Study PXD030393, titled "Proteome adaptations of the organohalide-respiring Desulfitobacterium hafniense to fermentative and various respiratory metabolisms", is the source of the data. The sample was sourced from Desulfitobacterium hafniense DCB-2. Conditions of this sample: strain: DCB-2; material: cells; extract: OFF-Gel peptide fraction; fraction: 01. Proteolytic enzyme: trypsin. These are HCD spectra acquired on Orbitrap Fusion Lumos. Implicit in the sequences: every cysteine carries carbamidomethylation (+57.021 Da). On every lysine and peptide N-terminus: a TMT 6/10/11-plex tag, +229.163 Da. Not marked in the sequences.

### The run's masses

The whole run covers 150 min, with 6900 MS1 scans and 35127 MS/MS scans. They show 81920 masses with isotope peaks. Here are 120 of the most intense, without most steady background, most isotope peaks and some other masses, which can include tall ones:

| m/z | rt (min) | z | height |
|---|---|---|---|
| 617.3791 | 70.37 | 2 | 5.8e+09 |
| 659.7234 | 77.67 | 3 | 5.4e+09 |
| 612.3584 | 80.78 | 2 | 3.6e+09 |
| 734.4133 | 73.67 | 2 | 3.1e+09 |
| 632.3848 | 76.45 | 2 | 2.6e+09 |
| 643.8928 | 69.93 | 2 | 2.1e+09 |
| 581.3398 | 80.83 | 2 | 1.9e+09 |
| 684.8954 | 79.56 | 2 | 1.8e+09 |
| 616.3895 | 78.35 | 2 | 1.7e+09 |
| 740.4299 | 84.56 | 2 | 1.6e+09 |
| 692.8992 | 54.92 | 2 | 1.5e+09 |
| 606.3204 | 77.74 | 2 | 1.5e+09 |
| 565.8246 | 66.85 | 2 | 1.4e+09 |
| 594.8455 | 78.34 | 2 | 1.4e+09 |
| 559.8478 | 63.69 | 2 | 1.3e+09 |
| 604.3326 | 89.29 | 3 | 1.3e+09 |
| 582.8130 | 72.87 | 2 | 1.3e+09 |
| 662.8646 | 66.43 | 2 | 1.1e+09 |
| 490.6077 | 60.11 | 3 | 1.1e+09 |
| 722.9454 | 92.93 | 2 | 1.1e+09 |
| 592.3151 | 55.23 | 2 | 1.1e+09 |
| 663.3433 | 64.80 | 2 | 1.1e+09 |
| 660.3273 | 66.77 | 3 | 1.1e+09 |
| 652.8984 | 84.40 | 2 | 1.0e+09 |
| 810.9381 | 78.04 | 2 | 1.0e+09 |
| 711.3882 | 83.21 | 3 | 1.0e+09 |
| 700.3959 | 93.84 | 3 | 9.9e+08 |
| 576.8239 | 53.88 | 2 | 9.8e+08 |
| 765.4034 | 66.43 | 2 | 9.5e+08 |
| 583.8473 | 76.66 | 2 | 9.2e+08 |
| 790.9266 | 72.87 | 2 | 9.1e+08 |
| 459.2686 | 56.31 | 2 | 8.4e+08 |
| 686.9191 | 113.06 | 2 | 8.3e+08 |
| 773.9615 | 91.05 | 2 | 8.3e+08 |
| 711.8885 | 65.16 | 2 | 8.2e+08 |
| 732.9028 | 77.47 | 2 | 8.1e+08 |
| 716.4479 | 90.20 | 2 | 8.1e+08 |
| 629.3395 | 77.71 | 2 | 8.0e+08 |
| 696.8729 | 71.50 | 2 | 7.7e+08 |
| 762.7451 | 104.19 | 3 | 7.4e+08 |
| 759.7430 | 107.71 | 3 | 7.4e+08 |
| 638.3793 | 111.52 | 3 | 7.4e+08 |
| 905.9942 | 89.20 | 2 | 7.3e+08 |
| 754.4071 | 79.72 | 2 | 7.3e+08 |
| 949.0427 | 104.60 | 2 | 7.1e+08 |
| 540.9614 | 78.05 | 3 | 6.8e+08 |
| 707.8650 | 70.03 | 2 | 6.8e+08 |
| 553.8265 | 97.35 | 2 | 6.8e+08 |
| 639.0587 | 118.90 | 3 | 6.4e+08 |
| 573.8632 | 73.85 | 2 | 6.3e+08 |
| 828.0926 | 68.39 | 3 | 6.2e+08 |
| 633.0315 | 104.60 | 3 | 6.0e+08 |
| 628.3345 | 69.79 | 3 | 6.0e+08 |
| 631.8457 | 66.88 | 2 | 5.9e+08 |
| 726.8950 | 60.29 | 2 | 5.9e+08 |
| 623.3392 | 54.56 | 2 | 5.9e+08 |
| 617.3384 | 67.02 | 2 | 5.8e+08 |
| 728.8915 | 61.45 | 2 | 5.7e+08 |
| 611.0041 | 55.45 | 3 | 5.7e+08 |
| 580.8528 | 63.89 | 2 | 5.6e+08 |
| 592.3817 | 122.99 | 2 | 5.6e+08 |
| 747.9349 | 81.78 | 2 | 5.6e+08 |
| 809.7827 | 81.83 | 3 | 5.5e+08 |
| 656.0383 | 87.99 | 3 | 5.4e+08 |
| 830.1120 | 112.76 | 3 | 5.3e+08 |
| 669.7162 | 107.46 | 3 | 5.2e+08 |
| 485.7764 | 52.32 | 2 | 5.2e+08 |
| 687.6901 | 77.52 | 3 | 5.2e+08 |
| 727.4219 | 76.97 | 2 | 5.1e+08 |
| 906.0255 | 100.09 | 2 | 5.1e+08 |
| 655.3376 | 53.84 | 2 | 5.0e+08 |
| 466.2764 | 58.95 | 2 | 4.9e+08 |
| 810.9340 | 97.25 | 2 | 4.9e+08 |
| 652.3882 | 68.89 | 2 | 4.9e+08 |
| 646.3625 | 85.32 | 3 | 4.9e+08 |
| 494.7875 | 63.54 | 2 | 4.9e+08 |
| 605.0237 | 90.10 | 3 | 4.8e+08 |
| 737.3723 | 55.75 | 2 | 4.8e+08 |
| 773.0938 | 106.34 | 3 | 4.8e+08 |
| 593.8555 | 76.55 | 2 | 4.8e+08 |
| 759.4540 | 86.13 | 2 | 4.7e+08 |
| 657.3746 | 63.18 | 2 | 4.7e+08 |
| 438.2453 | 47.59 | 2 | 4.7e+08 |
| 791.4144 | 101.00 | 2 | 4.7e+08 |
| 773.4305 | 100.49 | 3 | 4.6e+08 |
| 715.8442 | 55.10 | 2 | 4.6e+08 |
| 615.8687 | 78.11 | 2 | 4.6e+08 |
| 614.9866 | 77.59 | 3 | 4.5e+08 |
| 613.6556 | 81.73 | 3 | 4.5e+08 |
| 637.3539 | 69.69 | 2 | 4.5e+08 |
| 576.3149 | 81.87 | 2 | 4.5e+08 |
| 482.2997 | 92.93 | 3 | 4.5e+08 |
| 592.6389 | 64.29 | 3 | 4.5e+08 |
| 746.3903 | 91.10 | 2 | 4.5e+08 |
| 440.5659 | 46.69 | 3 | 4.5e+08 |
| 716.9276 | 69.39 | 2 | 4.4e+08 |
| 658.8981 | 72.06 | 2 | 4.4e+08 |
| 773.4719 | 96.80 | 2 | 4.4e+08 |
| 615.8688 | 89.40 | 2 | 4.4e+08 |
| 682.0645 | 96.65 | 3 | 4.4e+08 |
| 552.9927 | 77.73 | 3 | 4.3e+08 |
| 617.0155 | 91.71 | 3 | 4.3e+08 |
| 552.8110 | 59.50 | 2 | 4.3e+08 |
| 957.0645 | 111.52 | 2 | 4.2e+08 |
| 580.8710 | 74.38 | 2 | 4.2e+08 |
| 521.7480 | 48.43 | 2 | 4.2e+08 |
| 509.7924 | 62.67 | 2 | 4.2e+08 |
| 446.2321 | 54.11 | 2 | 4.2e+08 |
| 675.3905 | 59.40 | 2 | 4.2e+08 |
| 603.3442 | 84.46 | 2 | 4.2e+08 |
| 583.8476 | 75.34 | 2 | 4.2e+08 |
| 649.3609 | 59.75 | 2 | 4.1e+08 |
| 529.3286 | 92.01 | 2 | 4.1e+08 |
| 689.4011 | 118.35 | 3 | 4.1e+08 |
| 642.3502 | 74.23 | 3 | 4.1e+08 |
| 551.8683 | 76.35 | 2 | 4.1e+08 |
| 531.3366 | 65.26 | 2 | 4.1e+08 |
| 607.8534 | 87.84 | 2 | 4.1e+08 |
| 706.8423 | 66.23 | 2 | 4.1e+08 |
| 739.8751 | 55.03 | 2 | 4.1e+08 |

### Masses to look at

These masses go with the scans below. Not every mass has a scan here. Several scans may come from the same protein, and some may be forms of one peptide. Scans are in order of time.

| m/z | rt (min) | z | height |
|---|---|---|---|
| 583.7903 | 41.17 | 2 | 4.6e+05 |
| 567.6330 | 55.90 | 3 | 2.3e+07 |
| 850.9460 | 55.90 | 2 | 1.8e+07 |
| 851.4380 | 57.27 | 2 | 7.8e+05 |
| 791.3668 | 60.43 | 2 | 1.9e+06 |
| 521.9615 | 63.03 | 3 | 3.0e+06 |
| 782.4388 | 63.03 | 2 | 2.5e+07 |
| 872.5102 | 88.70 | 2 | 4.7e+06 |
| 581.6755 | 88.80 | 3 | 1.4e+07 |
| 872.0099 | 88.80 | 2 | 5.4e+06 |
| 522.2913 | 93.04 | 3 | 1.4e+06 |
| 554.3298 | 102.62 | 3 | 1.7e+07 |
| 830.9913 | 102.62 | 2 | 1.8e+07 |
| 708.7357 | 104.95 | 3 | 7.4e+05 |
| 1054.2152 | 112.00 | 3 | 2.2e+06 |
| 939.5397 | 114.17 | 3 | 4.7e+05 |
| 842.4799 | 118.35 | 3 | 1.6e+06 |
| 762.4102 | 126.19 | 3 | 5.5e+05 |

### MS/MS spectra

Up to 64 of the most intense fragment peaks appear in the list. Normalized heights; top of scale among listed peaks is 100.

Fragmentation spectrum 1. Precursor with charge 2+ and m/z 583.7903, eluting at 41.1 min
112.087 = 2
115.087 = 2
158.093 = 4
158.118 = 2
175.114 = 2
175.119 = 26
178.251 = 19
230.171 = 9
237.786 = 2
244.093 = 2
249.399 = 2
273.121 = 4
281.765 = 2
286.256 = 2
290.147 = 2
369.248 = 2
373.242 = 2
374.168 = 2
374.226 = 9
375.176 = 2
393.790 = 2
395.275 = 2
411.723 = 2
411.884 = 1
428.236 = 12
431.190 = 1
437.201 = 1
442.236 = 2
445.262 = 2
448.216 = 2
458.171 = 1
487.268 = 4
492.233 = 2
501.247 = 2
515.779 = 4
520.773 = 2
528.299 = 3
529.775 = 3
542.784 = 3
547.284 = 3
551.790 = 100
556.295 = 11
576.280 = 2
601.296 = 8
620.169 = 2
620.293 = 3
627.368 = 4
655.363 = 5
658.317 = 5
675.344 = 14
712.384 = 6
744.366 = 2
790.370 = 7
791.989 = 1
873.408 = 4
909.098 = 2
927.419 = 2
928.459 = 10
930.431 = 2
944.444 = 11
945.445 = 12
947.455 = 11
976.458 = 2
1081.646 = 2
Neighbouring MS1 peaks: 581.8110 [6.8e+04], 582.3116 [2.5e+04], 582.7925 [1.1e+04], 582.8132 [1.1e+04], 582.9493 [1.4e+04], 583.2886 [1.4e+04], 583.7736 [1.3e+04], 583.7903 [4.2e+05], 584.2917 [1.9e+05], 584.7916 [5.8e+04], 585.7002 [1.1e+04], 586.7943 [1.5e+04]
Call: M[Oxidation]DQVGTDR
Chance of being right: 0.99
Other possibilities: none found
Peak assignments: imm R-NH3 at 112.087 | y1-NH3 at 158.093 | y1 at 175.119 | whole tag at 230.171 | y2-NH3 at 273.121 | y2 at 290.147 | y3-NH3 at 374.168 | b2-CH4SO at 428.236 | y4-NH3 at 431.190 | y4 at 448.216 | b2 at 492.233 | y5 at 547.284 | parent-CH4SO 2+ at 551.790 | b3-CH4SO at 556.295 | b3 at 620.293 | b4-CH4SO at 655.363 | y6-NH3 at 658.317 | y6 at 675.344 | b5-CH4SO at 712.384 | y7 at 790.370 | b7-CH4SO at 928.459

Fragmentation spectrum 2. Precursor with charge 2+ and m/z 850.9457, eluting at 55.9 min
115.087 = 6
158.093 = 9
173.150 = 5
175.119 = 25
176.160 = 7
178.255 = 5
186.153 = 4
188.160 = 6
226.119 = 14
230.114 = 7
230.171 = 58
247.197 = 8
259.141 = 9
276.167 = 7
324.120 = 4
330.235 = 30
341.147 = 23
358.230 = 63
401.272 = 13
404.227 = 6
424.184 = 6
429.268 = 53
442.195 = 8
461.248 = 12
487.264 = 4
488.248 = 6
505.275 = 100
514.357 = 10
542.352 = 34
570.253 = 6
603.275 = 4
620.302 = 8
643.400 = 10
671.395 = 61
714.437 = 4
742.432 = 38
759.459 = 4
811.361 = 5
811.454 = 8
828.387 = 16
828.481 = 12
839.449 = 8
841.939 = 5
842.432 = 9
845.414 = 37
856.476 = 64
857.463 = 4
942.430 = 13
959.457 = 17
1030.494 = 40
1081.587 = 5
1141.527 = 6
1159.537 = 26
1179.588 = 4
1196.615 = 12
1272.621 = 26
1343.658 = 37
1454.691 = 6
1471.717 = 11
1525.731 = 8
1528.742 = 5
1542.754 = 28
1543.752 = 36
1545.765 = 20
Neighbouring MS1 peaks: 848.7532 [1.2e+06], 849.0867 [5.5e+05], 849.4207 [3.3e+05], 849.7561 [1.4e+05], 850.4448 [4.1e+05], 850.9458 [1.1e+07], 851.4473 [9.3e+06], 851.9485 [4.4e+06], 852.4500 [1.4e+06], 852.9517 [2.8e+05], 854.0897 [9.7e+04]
Call: QALEANPQDTQTR
Chance of being right: 0.99
Other possibilities: none found
Peak assignments: y1-NH3 at 158.093 | y1 at 175.119 | internal PQ at 226.119 | internal TQ at 230.114 | whole tag at 230.171 | y2-NH3 at 259.141 | y2 at 276.167 | a1 at 330.235 | internal PQD at 341.147 | b1 at 358.230 | a2 at 401.272 | y3 at 404.227 | b2 at 429.268 | internal PQDT at 442.195 | y4-H2O at 487.264 | y4-NH3 at 488.248 | y4 at 505.275 | a3 at 514.357 | b3 at 542.352 | internal PQDTQ at 570.253 | y5-NH3 at 603.275 | y5 at 620.302 | a4 at 643.400 | b4 at 671.395 | a5 at 714.437 | b5 at 742.432 | y7-NH3 at 828.387 | a6 at 828.481 | b6-NH3 at 839.449 | parent-H2O 2+ at 841.939 | parent-NH3 2+ at 842.432 | y7 at 845.414 | b6 at 856.476 | y8-NH3 at 942.430 | y8 at 959.457 | y9 at 1030.494 | b8 at 1081.587 | y10-H2O at 1141.527 | y10 at 1159.537 | b9-NH3 at 1179.588 | b9 at 1196.615 | y11 at 1272.621 | y12 at 1343.658

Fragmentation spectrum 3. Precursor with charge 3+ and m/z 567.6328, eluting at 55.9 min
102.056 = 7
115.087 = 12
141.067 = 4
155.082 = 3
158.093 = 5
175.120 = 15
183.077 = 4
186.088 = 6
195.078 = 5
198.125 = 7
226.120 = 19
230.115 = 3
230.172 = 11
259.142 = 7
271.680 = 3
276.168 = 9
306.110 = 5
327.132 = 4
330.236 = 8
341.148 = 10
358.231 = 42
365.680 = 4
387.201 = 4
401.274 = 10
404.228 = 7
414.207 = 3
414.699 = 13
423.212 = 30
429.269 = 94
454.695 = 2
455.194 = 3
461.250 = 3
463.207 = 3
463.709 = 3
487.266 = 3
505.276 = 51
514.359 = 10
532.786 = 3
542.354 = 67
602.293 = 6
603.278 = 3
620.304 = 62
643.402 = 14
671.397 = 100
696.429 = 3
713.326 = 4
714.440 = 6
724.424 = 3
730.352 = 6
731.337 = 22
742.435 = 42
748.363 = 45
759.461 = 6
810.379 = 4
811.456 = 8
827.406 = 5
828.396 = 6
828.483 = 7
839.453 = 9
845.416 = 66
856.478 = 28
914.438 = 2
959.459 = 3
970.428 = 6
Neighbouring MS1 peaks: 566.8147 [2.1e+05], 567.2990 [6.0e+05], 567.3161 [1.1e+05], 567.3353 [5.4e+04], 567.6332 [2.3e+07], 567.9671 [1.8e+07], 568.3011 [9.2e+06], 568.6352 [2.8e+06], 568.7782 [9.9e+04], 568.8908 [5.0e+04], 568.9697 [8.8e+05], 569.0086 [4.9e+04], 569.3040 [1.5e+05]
The same neutral mass as scan 2, at another charge and at about the same time. Shared peaks include scan 2's b6, y1, y2, y3, y4, y5, y7 and y8.
Call: QALEANPQDTQTR
Chance of being right: 0.99
Other possibilities: none found
Peak assignments: imm E at 102.056 | y1-NH3 at 158.093 | y1 at 175.120 | internal AN at 186.088 | internal PQ-CO at 198.125 | internal PQ at 226.120 | internal TQ at 230.115 | whole tag at 230.172 | y2-NH3 at 259.142 | y2 at 276.168 | a1 at 330.236 | internal PQD at 341.148 | b1 at 358.231 | y6-H2O 2+ at 365.680 | y3-NH3 at 387.201 | a2 at 401.274 | y3 at 404.228 | y7-H2O 2+ at 414.207 | y7-NH3 2+ at 414.699 | y7 2+ at 423.212 | b2 at 429.269 | internal NPQD at 455.194 | y4-H2O at 487.266 | y4 at 505.276 | a3 at 514.359 | b3 at 542.354 | y5-H2O at 602.293 | y5-NH3 at 603.278 | y5 at 620.304 | a4 at 643.402 | b4 at 671.397 | a5 at 714.440 | b5-H2O at 724.424 | y6-H2O at 730.352 | y6-NH3 at 731.337 | b5 at 742.435 | y6 at 748.363 | y7-H2O at 827.406 | y7-NH3 at 828.396 | a6 at 828.483 | b6-NH3 at 839.453 | y7 at 845.416 | b6 at 856.478 | y8 at 959.459

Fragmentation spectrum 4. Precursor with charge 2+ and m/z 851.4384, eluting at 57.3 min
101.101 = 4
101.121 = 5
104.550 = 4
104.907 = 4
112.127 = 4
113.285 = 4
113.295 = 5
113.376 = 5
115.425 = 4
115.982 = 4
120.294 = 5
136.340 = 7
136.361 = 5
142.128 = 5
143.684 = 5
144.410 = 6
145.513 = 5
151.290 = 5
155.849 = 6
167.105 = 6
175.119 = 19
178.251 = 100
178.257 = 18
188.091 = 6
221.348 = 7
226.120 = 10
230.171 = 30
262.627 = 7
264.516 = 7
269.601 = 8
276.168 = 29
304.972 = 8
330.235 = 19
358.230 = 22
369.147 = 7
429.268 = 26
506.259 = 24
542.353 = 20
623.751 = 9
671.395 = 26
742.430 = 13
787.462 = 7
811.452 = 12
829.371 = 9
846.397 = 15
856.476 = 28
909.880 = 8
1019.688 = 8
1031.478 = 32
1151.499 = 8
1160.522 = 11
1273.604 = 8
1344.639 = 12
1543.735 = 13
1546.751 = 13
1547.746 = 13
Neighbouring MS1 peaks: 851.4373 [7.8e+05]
Compared with scan 2, the neutral mass is about 0.99 Da heavier. Recurring here: scan 2's b1, b2, b3, b4, b5, b6, y1 and y2. Moved by the same mass: that scan's y4 to 506.259, y7 to 846.397, y9 to 1031.478, y10 to 1160.522, y11 to 1273.604.
Call: QALEANPQDTQ[Deamidated]TR
Chance of being right: 0.98
Other possibilities: none found
Peak assignments: y1 at 175.119 | internal PQ at 226.120 | whole tag at 230.171 | y2 at 276.168 | a1 at 330.235 | b1 at 358.230 | b2 at 429.268 | y4 at 506.259 | b3 at 542.353 | b4 at 671.395 | b5 at 742.430 | y7-NH3 at 829.371 | y7 at 846.397 | b6 at 856.476 | y9 at 1031.478 | y10 at 1160.522 | y11 at 1273.604 | y12 at 1344.639

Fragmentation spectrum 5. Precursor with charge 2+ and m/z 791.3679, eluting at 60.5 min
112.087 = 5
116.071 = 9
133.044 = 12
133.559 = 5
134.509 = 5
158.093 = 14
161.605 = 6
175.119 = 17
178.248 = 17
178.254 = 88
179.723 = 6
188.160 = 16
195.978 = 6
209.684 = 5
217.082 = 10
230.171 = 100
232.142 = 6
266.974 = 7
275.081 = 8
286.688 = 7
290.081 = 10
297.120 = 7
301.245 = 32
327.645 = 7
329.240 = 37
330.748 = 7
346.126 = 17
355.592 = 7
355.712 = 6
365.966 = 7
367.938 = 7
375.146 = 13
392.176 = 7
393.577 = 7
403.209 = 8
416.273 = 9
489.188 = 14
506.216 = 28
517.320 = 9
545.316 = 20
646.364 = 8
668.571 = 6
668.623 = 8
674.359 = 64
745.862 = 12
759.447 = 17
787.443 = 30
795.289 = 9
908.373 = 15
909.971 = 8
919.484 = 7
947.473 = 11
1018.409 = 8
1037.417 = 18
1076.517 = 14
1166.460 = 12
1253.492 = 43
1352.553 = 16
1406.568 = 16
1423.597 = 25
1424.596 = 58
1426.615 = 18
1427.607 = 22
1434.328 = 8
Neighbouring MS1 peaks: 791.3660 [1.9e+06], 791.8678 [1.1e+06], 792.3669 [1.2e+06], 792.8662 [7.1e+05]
Call: VSEEICENCGR
Chance of being right: 0.99
Other possibilities: none found
Peak assignments: imm R-NH3 at 112.087 | imm C(cam) at 133.044 | y1-NH3 at 158.093 | y1 at 175.119 | whole tag at 230.171 | y2 at 232.142 | a1 at 301.245 | b1 at 329.240 | internal SEE at 346.126 | y3-NH3 at 375.146 | y3 at 392.176 | b2 at 416.273 | y4-NH3 at 489.188 | y4 at 506.216 | a3 at 517.320 | b3 at 545.316 | a4 at 646.364 | b4 at 674.359 | a5 at 759.447 | b5 at 787.443 | y6 at 795.289 | y7 at 908.373 | a6 at 919.484 | b6 at 947.473 | y8 at 1037.417 | b7 at 1076.517 | y9 at 1166.460 | y10 at 1253.492

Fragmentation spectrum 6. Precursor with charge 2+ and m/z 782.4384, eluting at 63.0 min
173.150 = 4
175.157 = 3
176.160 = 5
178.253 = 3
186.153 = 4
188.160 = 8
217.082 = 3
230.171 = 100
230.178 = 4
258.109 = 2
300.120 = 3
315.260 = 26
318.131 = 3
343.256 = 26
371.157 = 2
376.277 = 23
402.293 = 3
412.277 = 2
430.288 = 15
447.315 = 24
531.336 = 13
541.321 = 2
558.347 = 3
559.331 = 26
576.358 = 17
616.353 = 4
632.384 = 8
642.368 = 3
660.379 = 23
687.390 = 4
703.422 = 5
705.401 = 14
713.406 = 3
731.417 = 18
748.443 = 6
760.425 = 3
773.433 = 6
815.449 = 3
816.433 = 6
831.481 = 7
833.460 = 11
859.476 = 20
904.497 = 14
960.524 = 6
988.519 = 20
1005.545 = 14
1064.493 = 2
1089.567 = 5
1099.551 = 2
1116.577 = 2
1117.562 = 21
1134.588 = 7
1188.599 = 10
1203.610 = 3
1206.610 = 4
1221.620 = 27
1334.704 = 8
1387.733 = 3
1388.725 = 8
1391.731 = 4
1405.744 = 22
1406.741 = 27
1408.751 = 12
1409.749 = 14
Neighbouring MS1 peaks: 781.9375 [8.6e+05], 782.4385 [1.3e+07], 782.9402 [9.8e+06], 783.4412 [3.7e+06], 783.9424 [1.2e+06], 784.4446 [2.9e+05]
Call: ISETAQEEAK
Chance of being right: 0.99
Other possibilities: none found
Peak assignments: internal SE at 217.082 | whole tag at 230.171 | internal QE at 258.109 | internal SET-H2O at 300.120 | a1 at 315.260 | internal SET at 318.131 | b1 at 343.256 | y1 at 376.277 | a2 at 402.293 | b2-H2O at 412.277 | b2 at 430.288 | y2 at 447.315 | a3 at 531.336 | b3-H2O at 541.321 | y3-H2O at 558.347 | b3 at 559.331 | y3 at 576.358 | a4 at 632.384 | b4-H2O at 642.368 | b4 at 660.379 | y4-H2O at 687.390 | a5 at 703.422 | y4 at 705.401 | b5-H2O at 713.406 | b5 at 731.417 | parent-H2O 2+ at 773.433 | y5-H2O at 815.449 | y5-NH3 at 816.433 | a6 at 831.481 | y5 at 833.460 | b6 at 859.476 | y6 at 904.497 | a7 at 960.524 | b7 at 988.519 | y7 at 1005.545 | a8 at 1089.567 | b8-H2O at 1099.551 | y8-H2O at 1116.577 | b8 at 1117.562 | y8 at 1134.588 | b9 at 1188.599 | y9-H2O at 1203.610 | y9 at 1221.620

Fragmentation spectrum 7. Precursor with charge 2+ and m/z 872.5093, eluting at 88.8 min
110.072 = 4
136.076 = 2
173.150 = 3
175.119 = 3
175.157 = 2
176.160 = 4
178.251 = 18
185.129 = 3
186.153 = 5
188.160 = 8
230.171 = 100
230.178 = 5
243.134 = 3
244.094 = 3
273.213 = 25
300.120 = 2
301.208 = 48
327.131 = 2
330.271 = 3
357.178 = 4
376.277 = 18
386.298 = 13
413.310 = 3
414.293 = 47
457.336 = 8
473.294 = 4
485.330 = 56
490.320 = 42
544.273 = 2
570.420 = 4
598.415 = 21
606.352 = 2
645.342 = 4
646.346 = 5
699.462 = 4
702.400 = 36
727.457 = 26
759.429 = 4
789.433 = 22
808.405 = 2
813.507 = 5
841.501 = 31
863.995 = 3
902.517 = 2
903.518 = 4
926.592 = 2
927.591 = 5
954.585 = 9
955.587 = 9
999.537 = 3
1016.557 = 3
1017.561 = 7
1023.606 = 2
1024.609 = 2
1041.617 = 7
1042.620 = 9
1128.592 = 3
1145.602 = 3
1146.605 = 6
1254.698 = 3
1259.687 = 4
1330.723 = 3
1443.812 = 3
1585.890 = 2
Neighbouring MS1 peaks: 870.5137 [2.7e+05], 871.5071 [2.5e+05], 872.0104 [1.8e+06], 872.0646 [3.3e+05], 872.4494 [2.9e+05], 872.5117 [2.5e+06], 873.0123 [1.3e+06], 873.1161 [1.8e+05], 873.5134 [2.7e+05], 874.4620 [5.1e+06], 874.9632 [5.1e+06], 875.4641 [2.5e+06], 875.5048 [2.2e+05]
Call: ALALENISPDNK with an M+1 precursor
Chance of being right: 0.99
Other possibilities: none found
Peak assignments: internal LA at 185.129 | whole tag at 230.171 | internal LE at 243.134 | internal EN at 244.094 | a1 at 273.213 | internal SPD at 300.120 | b1 at 301.208 | internal PDN at 327.131 | internal LEN at 357.178 | y1 at 376.277 | a2 at 386.298 | b2 at 414.293 | a3 at 457.336 | y2-NH3 at 473.294 | b3 at 485.330 | y2 at 490.320 | a4 at 570.420 | b4 at 598.415 | a5 at 699.462 | y4 at 702.400 | b5 at 727.457 | y5 at 789.433 | a6 at 813.507 | b6 at 841.501 | y6 at 902.517 | y6 13C at 903.518 | a7 at 926.592 | a7 13C at 927.591 | b7 at 954.585 | b7 13C at 955.587 | y7-NH3 at 999.537 | y7 at 1016.557 | y7 13C at 1017.561 | b8-H2O at 1023.606 | b8-H2O 13C at 1024.609 | b8 at 1041.617 | b8 13C at 1042.620 | y8 at 1145.602 | y8 13C at 1146.605

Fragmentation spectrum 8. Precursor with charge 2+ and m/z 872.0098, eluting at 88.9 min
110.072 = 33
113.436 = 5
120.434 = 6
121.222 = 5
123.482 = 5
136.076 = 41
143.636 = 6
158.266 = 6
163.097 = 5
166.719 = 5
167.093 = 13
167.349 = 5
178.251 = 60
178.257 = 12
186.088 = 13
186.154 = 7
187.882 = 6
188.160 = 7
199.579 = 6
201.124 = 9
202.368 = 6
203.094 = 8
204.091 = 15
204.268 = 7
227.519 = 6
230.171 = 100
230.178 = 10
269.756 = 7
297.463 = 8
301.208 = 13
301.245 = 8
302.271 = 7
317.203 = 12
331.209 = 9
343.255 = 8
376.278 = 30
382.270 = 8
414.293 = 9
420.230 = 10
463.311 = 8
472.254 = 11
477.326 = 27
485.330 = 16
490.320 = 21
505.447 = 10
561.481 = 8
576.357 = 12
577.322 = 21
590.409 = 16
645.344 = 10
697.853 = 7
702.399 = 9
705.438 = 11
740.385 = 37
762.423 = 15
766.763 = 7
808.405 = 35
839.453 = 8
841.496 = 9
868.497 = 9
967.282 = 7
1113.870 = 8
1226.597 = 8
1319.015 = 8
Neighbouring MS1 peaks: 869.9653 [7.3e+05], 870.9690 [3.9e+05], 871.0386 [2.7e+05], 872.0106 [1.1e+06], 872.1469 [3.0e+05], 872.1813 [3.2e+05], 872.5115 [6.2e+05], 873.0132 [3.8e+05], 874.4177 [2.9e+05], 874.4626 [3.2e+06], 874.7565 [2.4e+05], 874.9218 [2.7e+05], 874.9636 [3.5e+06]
Call: ALALENISPDNK
Chance of being right: 0.90
Other possibilities: none found
Peak assignments: whole tag at 230.171 | b1 at 301.208 | y1 at 376.278 | b2 at 414.293 | b3 at 485.330 | y2 at 490.320 | y4 at 702.399 | b6 at 841.496

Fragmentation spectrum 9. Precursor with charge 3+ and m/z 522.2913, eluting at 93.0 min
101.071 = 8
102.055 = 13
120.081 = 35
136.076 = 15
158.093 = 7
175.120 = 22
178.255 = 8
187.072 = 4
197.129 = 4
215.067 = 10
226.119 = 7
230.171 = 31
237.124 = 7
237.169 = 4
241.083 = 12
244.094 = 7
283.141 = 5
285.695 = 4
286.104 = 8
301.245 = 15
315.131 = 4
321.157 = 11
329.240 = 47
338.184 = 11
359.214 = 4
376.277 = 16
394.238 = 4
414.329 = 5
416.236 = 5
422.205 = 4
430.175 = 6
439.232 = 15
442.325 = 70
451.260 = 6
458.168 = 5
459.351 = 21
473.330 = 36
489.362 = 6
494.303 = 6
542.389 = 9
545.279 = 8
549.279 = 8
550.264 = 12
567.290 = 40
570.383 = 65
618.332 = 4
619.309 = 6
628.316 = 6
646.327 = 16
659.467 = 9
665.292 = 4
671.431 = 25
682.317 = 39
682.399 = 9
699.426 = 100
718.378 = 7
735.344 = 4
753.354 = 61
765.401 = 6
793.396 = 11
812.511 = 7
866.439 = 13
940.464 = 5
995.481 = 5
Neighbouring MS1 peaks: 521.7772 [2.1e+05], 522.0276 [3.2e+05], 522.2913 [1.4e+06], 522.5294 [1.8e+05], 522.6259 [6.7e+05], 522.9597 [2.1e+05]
Call: VLQELADQTYR
Chance of being right: 0.99
Other possibilities: none found
Peak assignments: imm Q at 101.071 | imm E at 102.055 | imm Y at 136.076 | y1-NH3 at 158.093 | y1 at 175.120 | internal AD at 187.072 | whole tag at 230.171 | internal DQ at 244.094 | a1 at 301.245 | internal ADQ at 315.131 | y2-NH3 at 321.157 | b1 at 329.240 | y2 at 338.184 | a2 at 414.329 | y3-NH3 at 422.205 | y3 at 439.232 | b2 at 442.325 | a3 at 542.389 | y4-H2O at 549.279 | y4-NH3 at 550.264 | y4 at 567.290 | b3 at 570.383 | y5-NH3 at 665.292 | a4 at 671.431 | y5 at 682.317 | b4-NH3 at 682.399 | b4 at 699.426 | y6-H2O at 735.344 | y6 at 753.354 | b5 at 812.511 | y7 at 866.439 | y8 at 995.481

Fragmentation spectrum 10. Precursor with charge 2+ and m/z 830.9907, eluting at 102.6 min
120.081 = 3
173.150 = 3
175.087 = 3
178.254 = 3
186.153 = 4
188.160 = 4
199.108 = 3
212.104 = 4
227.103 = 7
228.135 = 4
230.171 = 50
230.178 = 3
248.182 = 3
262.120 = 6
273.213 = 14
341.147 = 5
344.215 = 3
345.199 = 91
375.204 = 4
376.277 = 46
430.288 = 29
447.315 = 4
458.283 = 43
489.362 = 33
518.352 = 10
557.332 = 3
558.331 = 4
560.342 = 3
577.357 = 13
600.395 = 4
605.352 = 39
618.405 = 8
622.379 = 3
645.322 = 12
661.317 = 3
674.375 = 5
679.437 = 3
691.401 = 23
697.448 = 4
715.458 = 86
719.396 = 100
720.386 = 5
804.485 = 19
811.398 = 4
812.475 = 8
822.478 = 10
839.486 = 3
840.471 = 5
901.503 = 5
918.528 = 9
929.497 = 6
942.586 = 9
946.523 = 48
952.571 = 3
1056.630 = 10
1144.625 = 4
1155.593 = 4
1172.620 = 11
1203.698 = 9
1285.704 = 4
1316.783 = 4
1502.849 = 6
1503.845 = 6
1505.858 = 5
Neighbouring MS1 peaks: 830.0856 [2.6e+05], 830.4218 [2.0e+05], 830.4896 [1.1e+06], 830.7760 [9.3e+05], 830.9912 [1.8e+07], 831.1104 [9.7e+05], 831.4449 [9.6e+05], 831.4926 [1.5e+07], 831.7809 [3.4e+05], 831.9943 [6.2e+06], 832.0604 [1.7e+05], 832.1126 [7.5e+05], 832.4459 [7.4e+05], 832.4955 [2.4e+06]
Call: DIFNINPEIK
Chance of being right: 0.99
Other possibilities: none found
Peak assignments: imm F at 120.081 | internal PE-CO at 199.108 | internal NP at 212.104 | internal PE at 227.103 | internal NI at 228.135 | whole tag at 230.171 | internal FN at 262.120 | internal NPE at 341.147 | b1 at 345.199 | internal IFN at 375.204 | y1 at 376.277 | a2 at 430.288 | b2 at 458.283 | y2 at 489.362 | a3 at 577.357 | y3-H2O at 600.395 | b3 at 605.352 | y3 at 618.405 | a4 at 691.401 | y4-H2O at 697.448 | y4 at 715.458 | b4 at 719.396 | y5-NH3 at 812.475 | parent-NH3 2+ at 822.478 | a6 at 918.528 | b6-NH3 at 929.497 | y6 at 942.586 | b6 at 946.523 | y7 at 1056.630 | a8 at 1144.625 | b8-NH3 at 1155.593 | b8 at 1172.620 | y8 at 1203.698 | b9 at 1285.704 | y9 at 1316.783

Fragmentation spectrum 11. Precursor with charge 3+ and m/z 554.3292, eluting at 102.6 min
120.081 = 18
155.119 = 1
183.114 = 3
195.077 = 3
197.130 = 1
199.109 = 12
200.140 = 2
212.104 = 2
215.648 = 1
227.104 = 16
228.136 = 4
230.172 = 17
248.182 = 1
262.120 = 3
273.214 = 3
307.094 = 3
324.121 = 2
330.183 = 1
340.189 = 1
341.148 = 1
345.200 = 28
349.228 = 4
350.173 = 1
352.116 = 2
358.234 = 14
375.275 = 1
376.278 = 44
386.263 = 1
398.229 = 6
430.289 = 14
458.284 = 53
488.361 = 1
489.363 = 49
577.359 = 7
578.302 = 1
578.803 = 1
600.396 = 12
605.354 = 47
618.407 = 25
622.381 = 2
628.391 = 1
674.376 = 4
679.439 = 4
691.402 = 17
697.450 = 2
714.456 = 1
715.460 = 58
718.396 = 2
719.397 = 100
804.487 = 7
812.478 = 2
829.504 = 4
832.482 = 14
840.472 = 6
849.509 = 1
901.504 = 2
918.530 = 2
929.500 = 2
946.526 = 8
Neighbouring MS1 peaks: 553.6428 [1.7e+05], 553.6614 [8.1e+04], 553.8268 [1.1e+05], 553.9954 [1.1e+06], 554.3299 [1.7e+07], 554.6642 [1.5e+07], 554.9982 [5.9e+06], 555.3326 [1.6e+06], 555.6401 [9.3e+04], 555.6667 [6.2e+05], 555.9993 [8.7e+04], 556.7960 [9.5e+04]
Same neutral mass as scan 10, at another charge and at about the same time. The peaks in common include that scan's b2, b3, b4, b6, y1, y2, y3 and y4.
Call: DIFNINPEIK
Chance of being right: 0.99
Other possibilities: none found
Peak assignments: imm F at 120.081 | internal PE-CO at 199.109 | internal NI-CO at 200.140 | internal NP at 212.104 | internal PE at 227.104 | internal NI at 228.136 | whole tag at 230.172 | internal FN at 262.120 | internal PEI at 340.189 | internal NPE at 341.148 | b1 at 345.200 | y4-H2O 2+ at 349.228 | y4 2+ at 358.234 | y1 at 376.278 | a2 at 430.289 | b2 at 458.284 | y2 at 489.363 | a3 at 577.359 | y3-H2O at 600.396 | b3 at 605.354 | y3 at 618.407 | a4 at 691.402 | y4-H2O at 697.450 | y4 at 715.460 | b4 at 719.397 | a5 at 804.487 | y5-NH3 at 812.478 | y5 at 829.504 | b5 at 832.482 | a6 at 918.530 | b6-NH3 at 929.500 | b6 at 946.526

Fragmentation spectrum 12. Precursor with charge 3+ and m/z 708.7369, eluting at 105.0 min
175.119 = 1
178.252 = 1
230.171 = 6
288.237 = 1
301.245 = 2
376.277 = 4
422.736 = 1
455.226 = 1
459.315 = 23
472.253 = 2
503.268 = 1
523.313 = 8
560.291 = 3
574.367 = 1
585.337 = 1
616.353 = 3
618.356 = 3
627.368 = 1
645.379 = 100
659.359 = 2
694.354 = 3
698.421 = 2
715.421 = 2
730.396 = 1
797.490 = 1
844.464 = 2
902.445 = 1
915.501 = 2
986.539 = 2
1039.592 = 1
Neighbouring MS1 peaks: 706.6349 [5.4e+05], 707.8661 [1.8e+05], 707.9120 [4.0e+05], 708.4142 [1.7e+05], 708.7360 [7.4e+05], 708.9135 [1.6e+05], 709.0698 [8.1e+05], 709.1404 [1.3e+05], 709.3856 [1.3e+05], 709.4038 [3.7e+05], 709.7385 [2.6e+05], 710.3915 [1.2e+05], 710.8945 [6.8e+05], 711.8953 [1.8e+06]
Call: SGEIVEAAVNQVIIPAER
Chance of being right: 0.90
Other possibilities: none found
Peak assignments: y1 at 175.119 | whole tag at 230.171 | y4-NH3 at 455.226 | y4 at 472.253 | b3 at 503.268 | y5 at 585.337 | b4 at 616.353 | y6 at 698.421 | b5 at 715.421 | y7 at 797.490 | b6 at 844.464 | b7 at 915.501 | b8 at 986.539 | y9 at 1039.592

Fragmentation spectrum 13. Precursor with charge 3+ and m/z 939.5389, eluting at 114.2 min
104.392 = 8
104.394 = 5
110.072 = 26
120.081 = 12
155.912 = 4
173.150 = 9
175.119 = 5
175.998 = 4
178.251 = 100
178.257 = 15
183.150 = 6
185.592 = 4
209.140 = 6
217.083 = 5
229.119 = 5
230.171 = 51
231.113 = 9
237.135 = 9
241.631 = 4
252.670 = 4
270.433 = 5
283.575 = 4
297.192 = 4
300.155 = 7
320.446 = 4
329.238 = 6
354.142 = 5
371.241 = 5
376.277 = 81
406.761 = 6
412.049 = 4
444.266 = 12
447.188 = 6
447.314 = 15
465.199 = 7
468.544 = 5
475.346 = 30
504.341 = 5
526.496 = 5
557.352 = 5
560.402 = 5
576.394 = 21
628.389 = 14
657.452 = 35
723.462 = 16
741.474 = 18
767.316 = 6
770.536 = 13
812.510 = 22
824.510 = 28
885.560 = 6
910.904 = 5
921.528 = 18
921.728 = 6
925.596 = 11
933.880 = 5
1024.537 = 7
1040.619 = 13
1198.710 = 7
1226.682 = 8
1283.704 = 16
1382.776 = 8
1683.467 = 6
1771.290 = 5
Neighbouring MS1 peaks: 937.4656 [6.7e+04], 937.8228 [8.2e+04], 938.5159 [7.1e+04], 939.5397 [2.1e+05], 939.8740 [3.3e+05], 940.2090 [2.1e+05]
Call: VDLALALDADGVHVGQQDLPLAK
Chance of being right: 0.99
Other possibilities: none found
Peak assignments: imm H at 110.072 | internal VH-CO at 209.140 | internal DL at 229.119 | whole tag at 230.171 | internal VH at 237.135 | internal DLA at 300.155 | b1 at 329.238 | y1 at 376.277 | b2 at 444.266 | y2 at 447.314 | b3 at 557.352 | y3 at 560.402 | b4 at 628.389 | y4 at 657.452 | b5-H2O at 723.462 | b5 at 741.474 | y5 at 770.536 | b6 at 812.510 | y6 at 885.560 | b7 at 925.596 | b8 at 1040.619 | y9 at 1198.710 | b10 at 1226.682 | b11 at 1283.704 | b12 at 1382.776

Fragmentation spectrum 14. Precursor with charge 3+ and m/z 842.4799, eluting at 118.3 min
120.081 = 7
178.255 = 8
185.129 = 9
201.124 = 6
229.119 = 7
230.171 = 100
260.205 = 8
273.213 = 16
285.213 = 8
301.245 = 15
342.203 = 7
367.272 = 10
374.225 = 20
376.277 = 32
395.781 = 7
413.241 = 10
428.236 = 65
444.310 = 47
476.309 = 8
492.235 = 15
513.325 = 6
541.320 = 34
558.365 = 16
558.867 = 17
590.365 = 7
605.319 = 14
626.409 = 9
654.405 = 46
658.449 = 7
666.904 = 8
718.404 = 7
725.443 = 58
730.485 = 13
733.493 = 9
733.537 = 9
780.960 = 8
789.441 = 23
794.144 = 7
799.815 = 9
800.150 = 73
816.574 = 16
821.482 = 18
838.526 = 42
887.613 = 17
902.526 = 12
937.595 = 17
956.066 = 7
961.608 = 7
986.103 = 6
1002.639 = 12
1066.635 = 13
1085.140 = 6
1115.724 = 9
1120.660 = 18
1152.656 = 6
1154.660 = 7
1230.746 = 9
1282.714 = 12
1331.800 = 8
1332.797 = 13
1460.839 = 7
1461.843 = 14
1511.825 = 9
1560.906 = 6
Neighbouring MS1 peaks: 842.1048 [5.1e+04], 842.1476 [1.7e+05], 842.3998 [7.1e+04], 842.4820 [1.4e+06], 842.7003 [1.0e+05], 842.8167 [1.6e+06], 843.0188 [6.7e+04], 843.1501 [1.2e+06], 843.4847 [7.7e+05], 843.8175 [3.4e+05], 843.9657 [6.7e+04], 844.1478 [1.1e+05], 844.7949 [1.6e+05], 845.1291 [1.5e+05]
Call: M[Oxidation]DLLALVETDLDAM[Oxidation]KK
Chance of being right: 0.90
Other possibilities: none found
Peak assignments: whole tag at 230.171 | y2 2+ at 367.272 | y1 at 376.277 | b2-CH4SO at 428.236 | y4-CH4SO 2+ at 444.310 | y4 2+ at 476.309 | b2 at 492.235 | b3-CH4SO at 541.320 | y6-CH4SO 2+ at 558.365 | y6-CH4SO 2+ 13C at 558.867 | y6 2+ at 590.365 | b3 at 605.319 | b4-CH4SO at 654.405 | b4 at 718.404 | b5-CH4SO at 725.443 | y2 at 733.537 | b5 at 789.441 | y3-CH4SO at 816.574 | b6-CH4SO at 838.526 | y4-CH4SO at 887.613 | b6 at 902.526 | b7-CH4SO at 937.595 | y5-CH4SO at 1002.639 | y5 at 1066.635 | y6-CH4SO at 1115.724 | y7-CH4SO at 1230.746 | b10-CH4SO at 1282.714 | y8-CH4SO at 1331.800 | y9-CH4SO at 1460.839

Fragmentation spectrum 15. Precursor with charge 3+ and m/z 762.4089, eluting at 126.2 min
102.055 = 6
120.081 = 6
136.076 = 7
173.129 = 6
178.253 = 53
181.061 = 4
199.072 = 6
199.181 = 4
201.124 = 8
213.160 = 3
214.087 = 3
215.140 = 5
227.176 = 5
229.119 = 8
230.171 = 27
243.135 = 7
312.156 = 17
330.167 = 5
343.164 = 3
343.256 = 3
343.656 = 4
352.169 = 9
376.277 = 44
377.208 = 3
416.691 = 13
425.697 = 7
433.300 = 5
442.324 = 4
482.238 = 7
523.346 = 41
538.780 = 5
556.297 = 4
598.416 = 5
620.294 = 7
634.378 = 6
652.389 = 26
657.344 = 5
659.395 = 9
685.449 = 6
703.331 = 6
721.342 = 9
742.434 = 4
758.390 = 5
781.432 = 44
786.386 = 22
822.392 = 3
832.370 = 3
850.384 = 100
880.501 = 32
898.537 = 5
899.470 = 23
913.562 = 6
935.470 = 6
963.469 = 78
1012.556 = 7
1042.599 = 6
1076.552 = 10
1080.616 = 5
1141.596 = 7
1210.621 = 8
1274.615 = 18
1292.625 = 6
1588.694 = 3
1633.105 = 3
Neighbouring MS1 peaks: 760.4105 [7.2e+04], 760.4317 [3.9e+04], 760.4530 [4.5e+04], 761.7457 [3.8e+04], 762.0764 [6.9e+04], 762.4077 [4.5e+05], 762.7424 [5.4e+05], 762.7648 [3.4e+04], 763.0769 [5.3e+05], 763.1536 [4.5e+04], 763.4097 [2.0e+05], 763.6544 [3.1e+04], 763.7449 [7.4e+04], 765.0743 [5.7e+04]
Call: M[Oxidation]NETEILESLVEEFK
Chance of being right: 0.99
Other possibilities: none found
Peak assignments: imm E at 102.055 | imm F at 120.081 | internal SL-CO at 173.129 | internal IL-CO at 199.181 | internal SL at 201.124 | internal LV at 213.160 | internal EI-CO at 215.140 | internal IL at 227.176 | internal VE at 229.119 | whole tag at 230.171 | internal EI at 243.135 | internal LES-H2O at 312.156 | internal LES at 330.167 | y1 at 376.277 | b1 at 377.208 | y2 at 523.346 | b3-CH4SO at 556.297 | b3 at 620.294 | y3-H2O at 634.378 | y3 at 652.389 | b4-CH4SO at 657.344 | b4-H2O at 703.331 | b4 at 721.342 | y4 at 781.432 | b5-CH4SO at 786.386 | a5 at 822.392 | b5-H2O at 832.370 | b5 at 850.384 | y5 at 880.501 | b6-CH4SO at 899.470 | a6 at 935.470 | b6 at 963.469 | b7-CH4SO at 1012.556 | b7 at 1076.552 | y7 at 1080.616 | b8-CH4SO at 1141.596 | b9-H2O at 1274.615 | b9 at 1292.625

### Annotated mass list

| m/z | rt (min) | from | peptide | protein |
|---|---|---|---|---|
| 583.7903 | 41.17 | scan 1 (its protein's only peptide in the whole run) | M[Oxidation]DQVGTDR | Small GTP-binding protein (B8FSP2) (rests on one peptide) |
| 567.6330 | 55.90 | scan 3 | QALEANPQDTQTR | Tetratricopeptide TPR_2 repeat protein (B8G0H5) |
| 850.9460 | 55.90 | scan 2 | QALEANPQDTQTR | Tetratricopeptide TPR_2 repeat protein (B8G0H5) |
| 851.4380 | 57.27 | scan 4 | QALEANPQDTQ[Deamidated]TR | Tetratricopeptide TPR_2 repeat protein (B8G0H5) |
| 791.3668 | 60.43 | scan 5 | VSEEICENCGR | topA |
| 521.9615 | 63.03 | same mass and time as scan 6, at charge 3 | ISETAQEEAK | topA |
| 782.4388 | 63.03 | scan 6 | ISETAQEEAK | topA |
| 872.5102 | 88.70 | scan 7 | ALALENISPDNK with an M+1 precursor | Tetratricopeptide TPR_2 repeat protein (B8G0H5) |
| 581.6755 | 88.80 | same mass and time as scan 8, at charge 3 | ALALENISPDNK | Tetratricopeptide TPR_2 repeat protein (B8G0H5) |
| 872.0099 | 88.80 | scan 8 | ALALENISPDNK | Tetratricopeptide TPR_2 repeat protein (B8G0H5) |
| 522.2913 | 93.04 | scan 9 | VLQELADQTYR | topA |
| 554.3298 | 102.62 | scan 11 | DIFNINPEIK | Hydrogenase accessory protein HypB (B8G0K0) |
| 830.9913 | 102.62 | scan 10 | DIFNINPEIK | Hydrogenase accessory protein HypB (B8G0K0) |
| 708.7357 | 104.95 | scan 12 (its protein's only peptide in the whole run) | SGEIVEAAVNQVIIPAER | ABC transporter related (B8FPS5) (rests on one peptide) |
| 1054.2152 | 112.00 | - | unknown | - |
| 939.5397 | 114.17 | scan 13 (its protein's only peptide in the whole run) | VDLALALDADGVHVGQQDLPLAK | thiE (rests on one peptide) |
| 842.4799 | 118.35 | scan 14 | M[Oxidation]DLLALVETDLDAM[Oxidation]KK | Hydrogenase accessory protein HypB (B8G0K0) |
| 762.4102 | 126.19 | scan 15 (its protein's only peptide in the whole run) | M[Oxidation]NETEILESLVEEFK | Transcriptional regulator, ArsR family (B8G154) (rests on one peptide) |

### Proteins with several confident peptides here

- Scans 2, 3, 4, 7 and 8: 2 peptides of Tetratricopeptide TPR_2 repeat protein (Dhaf_4917, B8G0H5). These scans cover residues 49-61 and 169-180 of its 214 residues.
- Scans 5, 6 and 9: 3 peptides of DNA topoisomerase 1 (topA, B8FRH3). These scans cover residues 227-237, 306-315 and 575-585 of its 696 residues.
- Scans 10, 11 and 14: 2 peptides of Hydrogenase accessory protein HypB (Dhaf_4943, B8G0K0). These scans cover residues 169-194 of its 225 residues.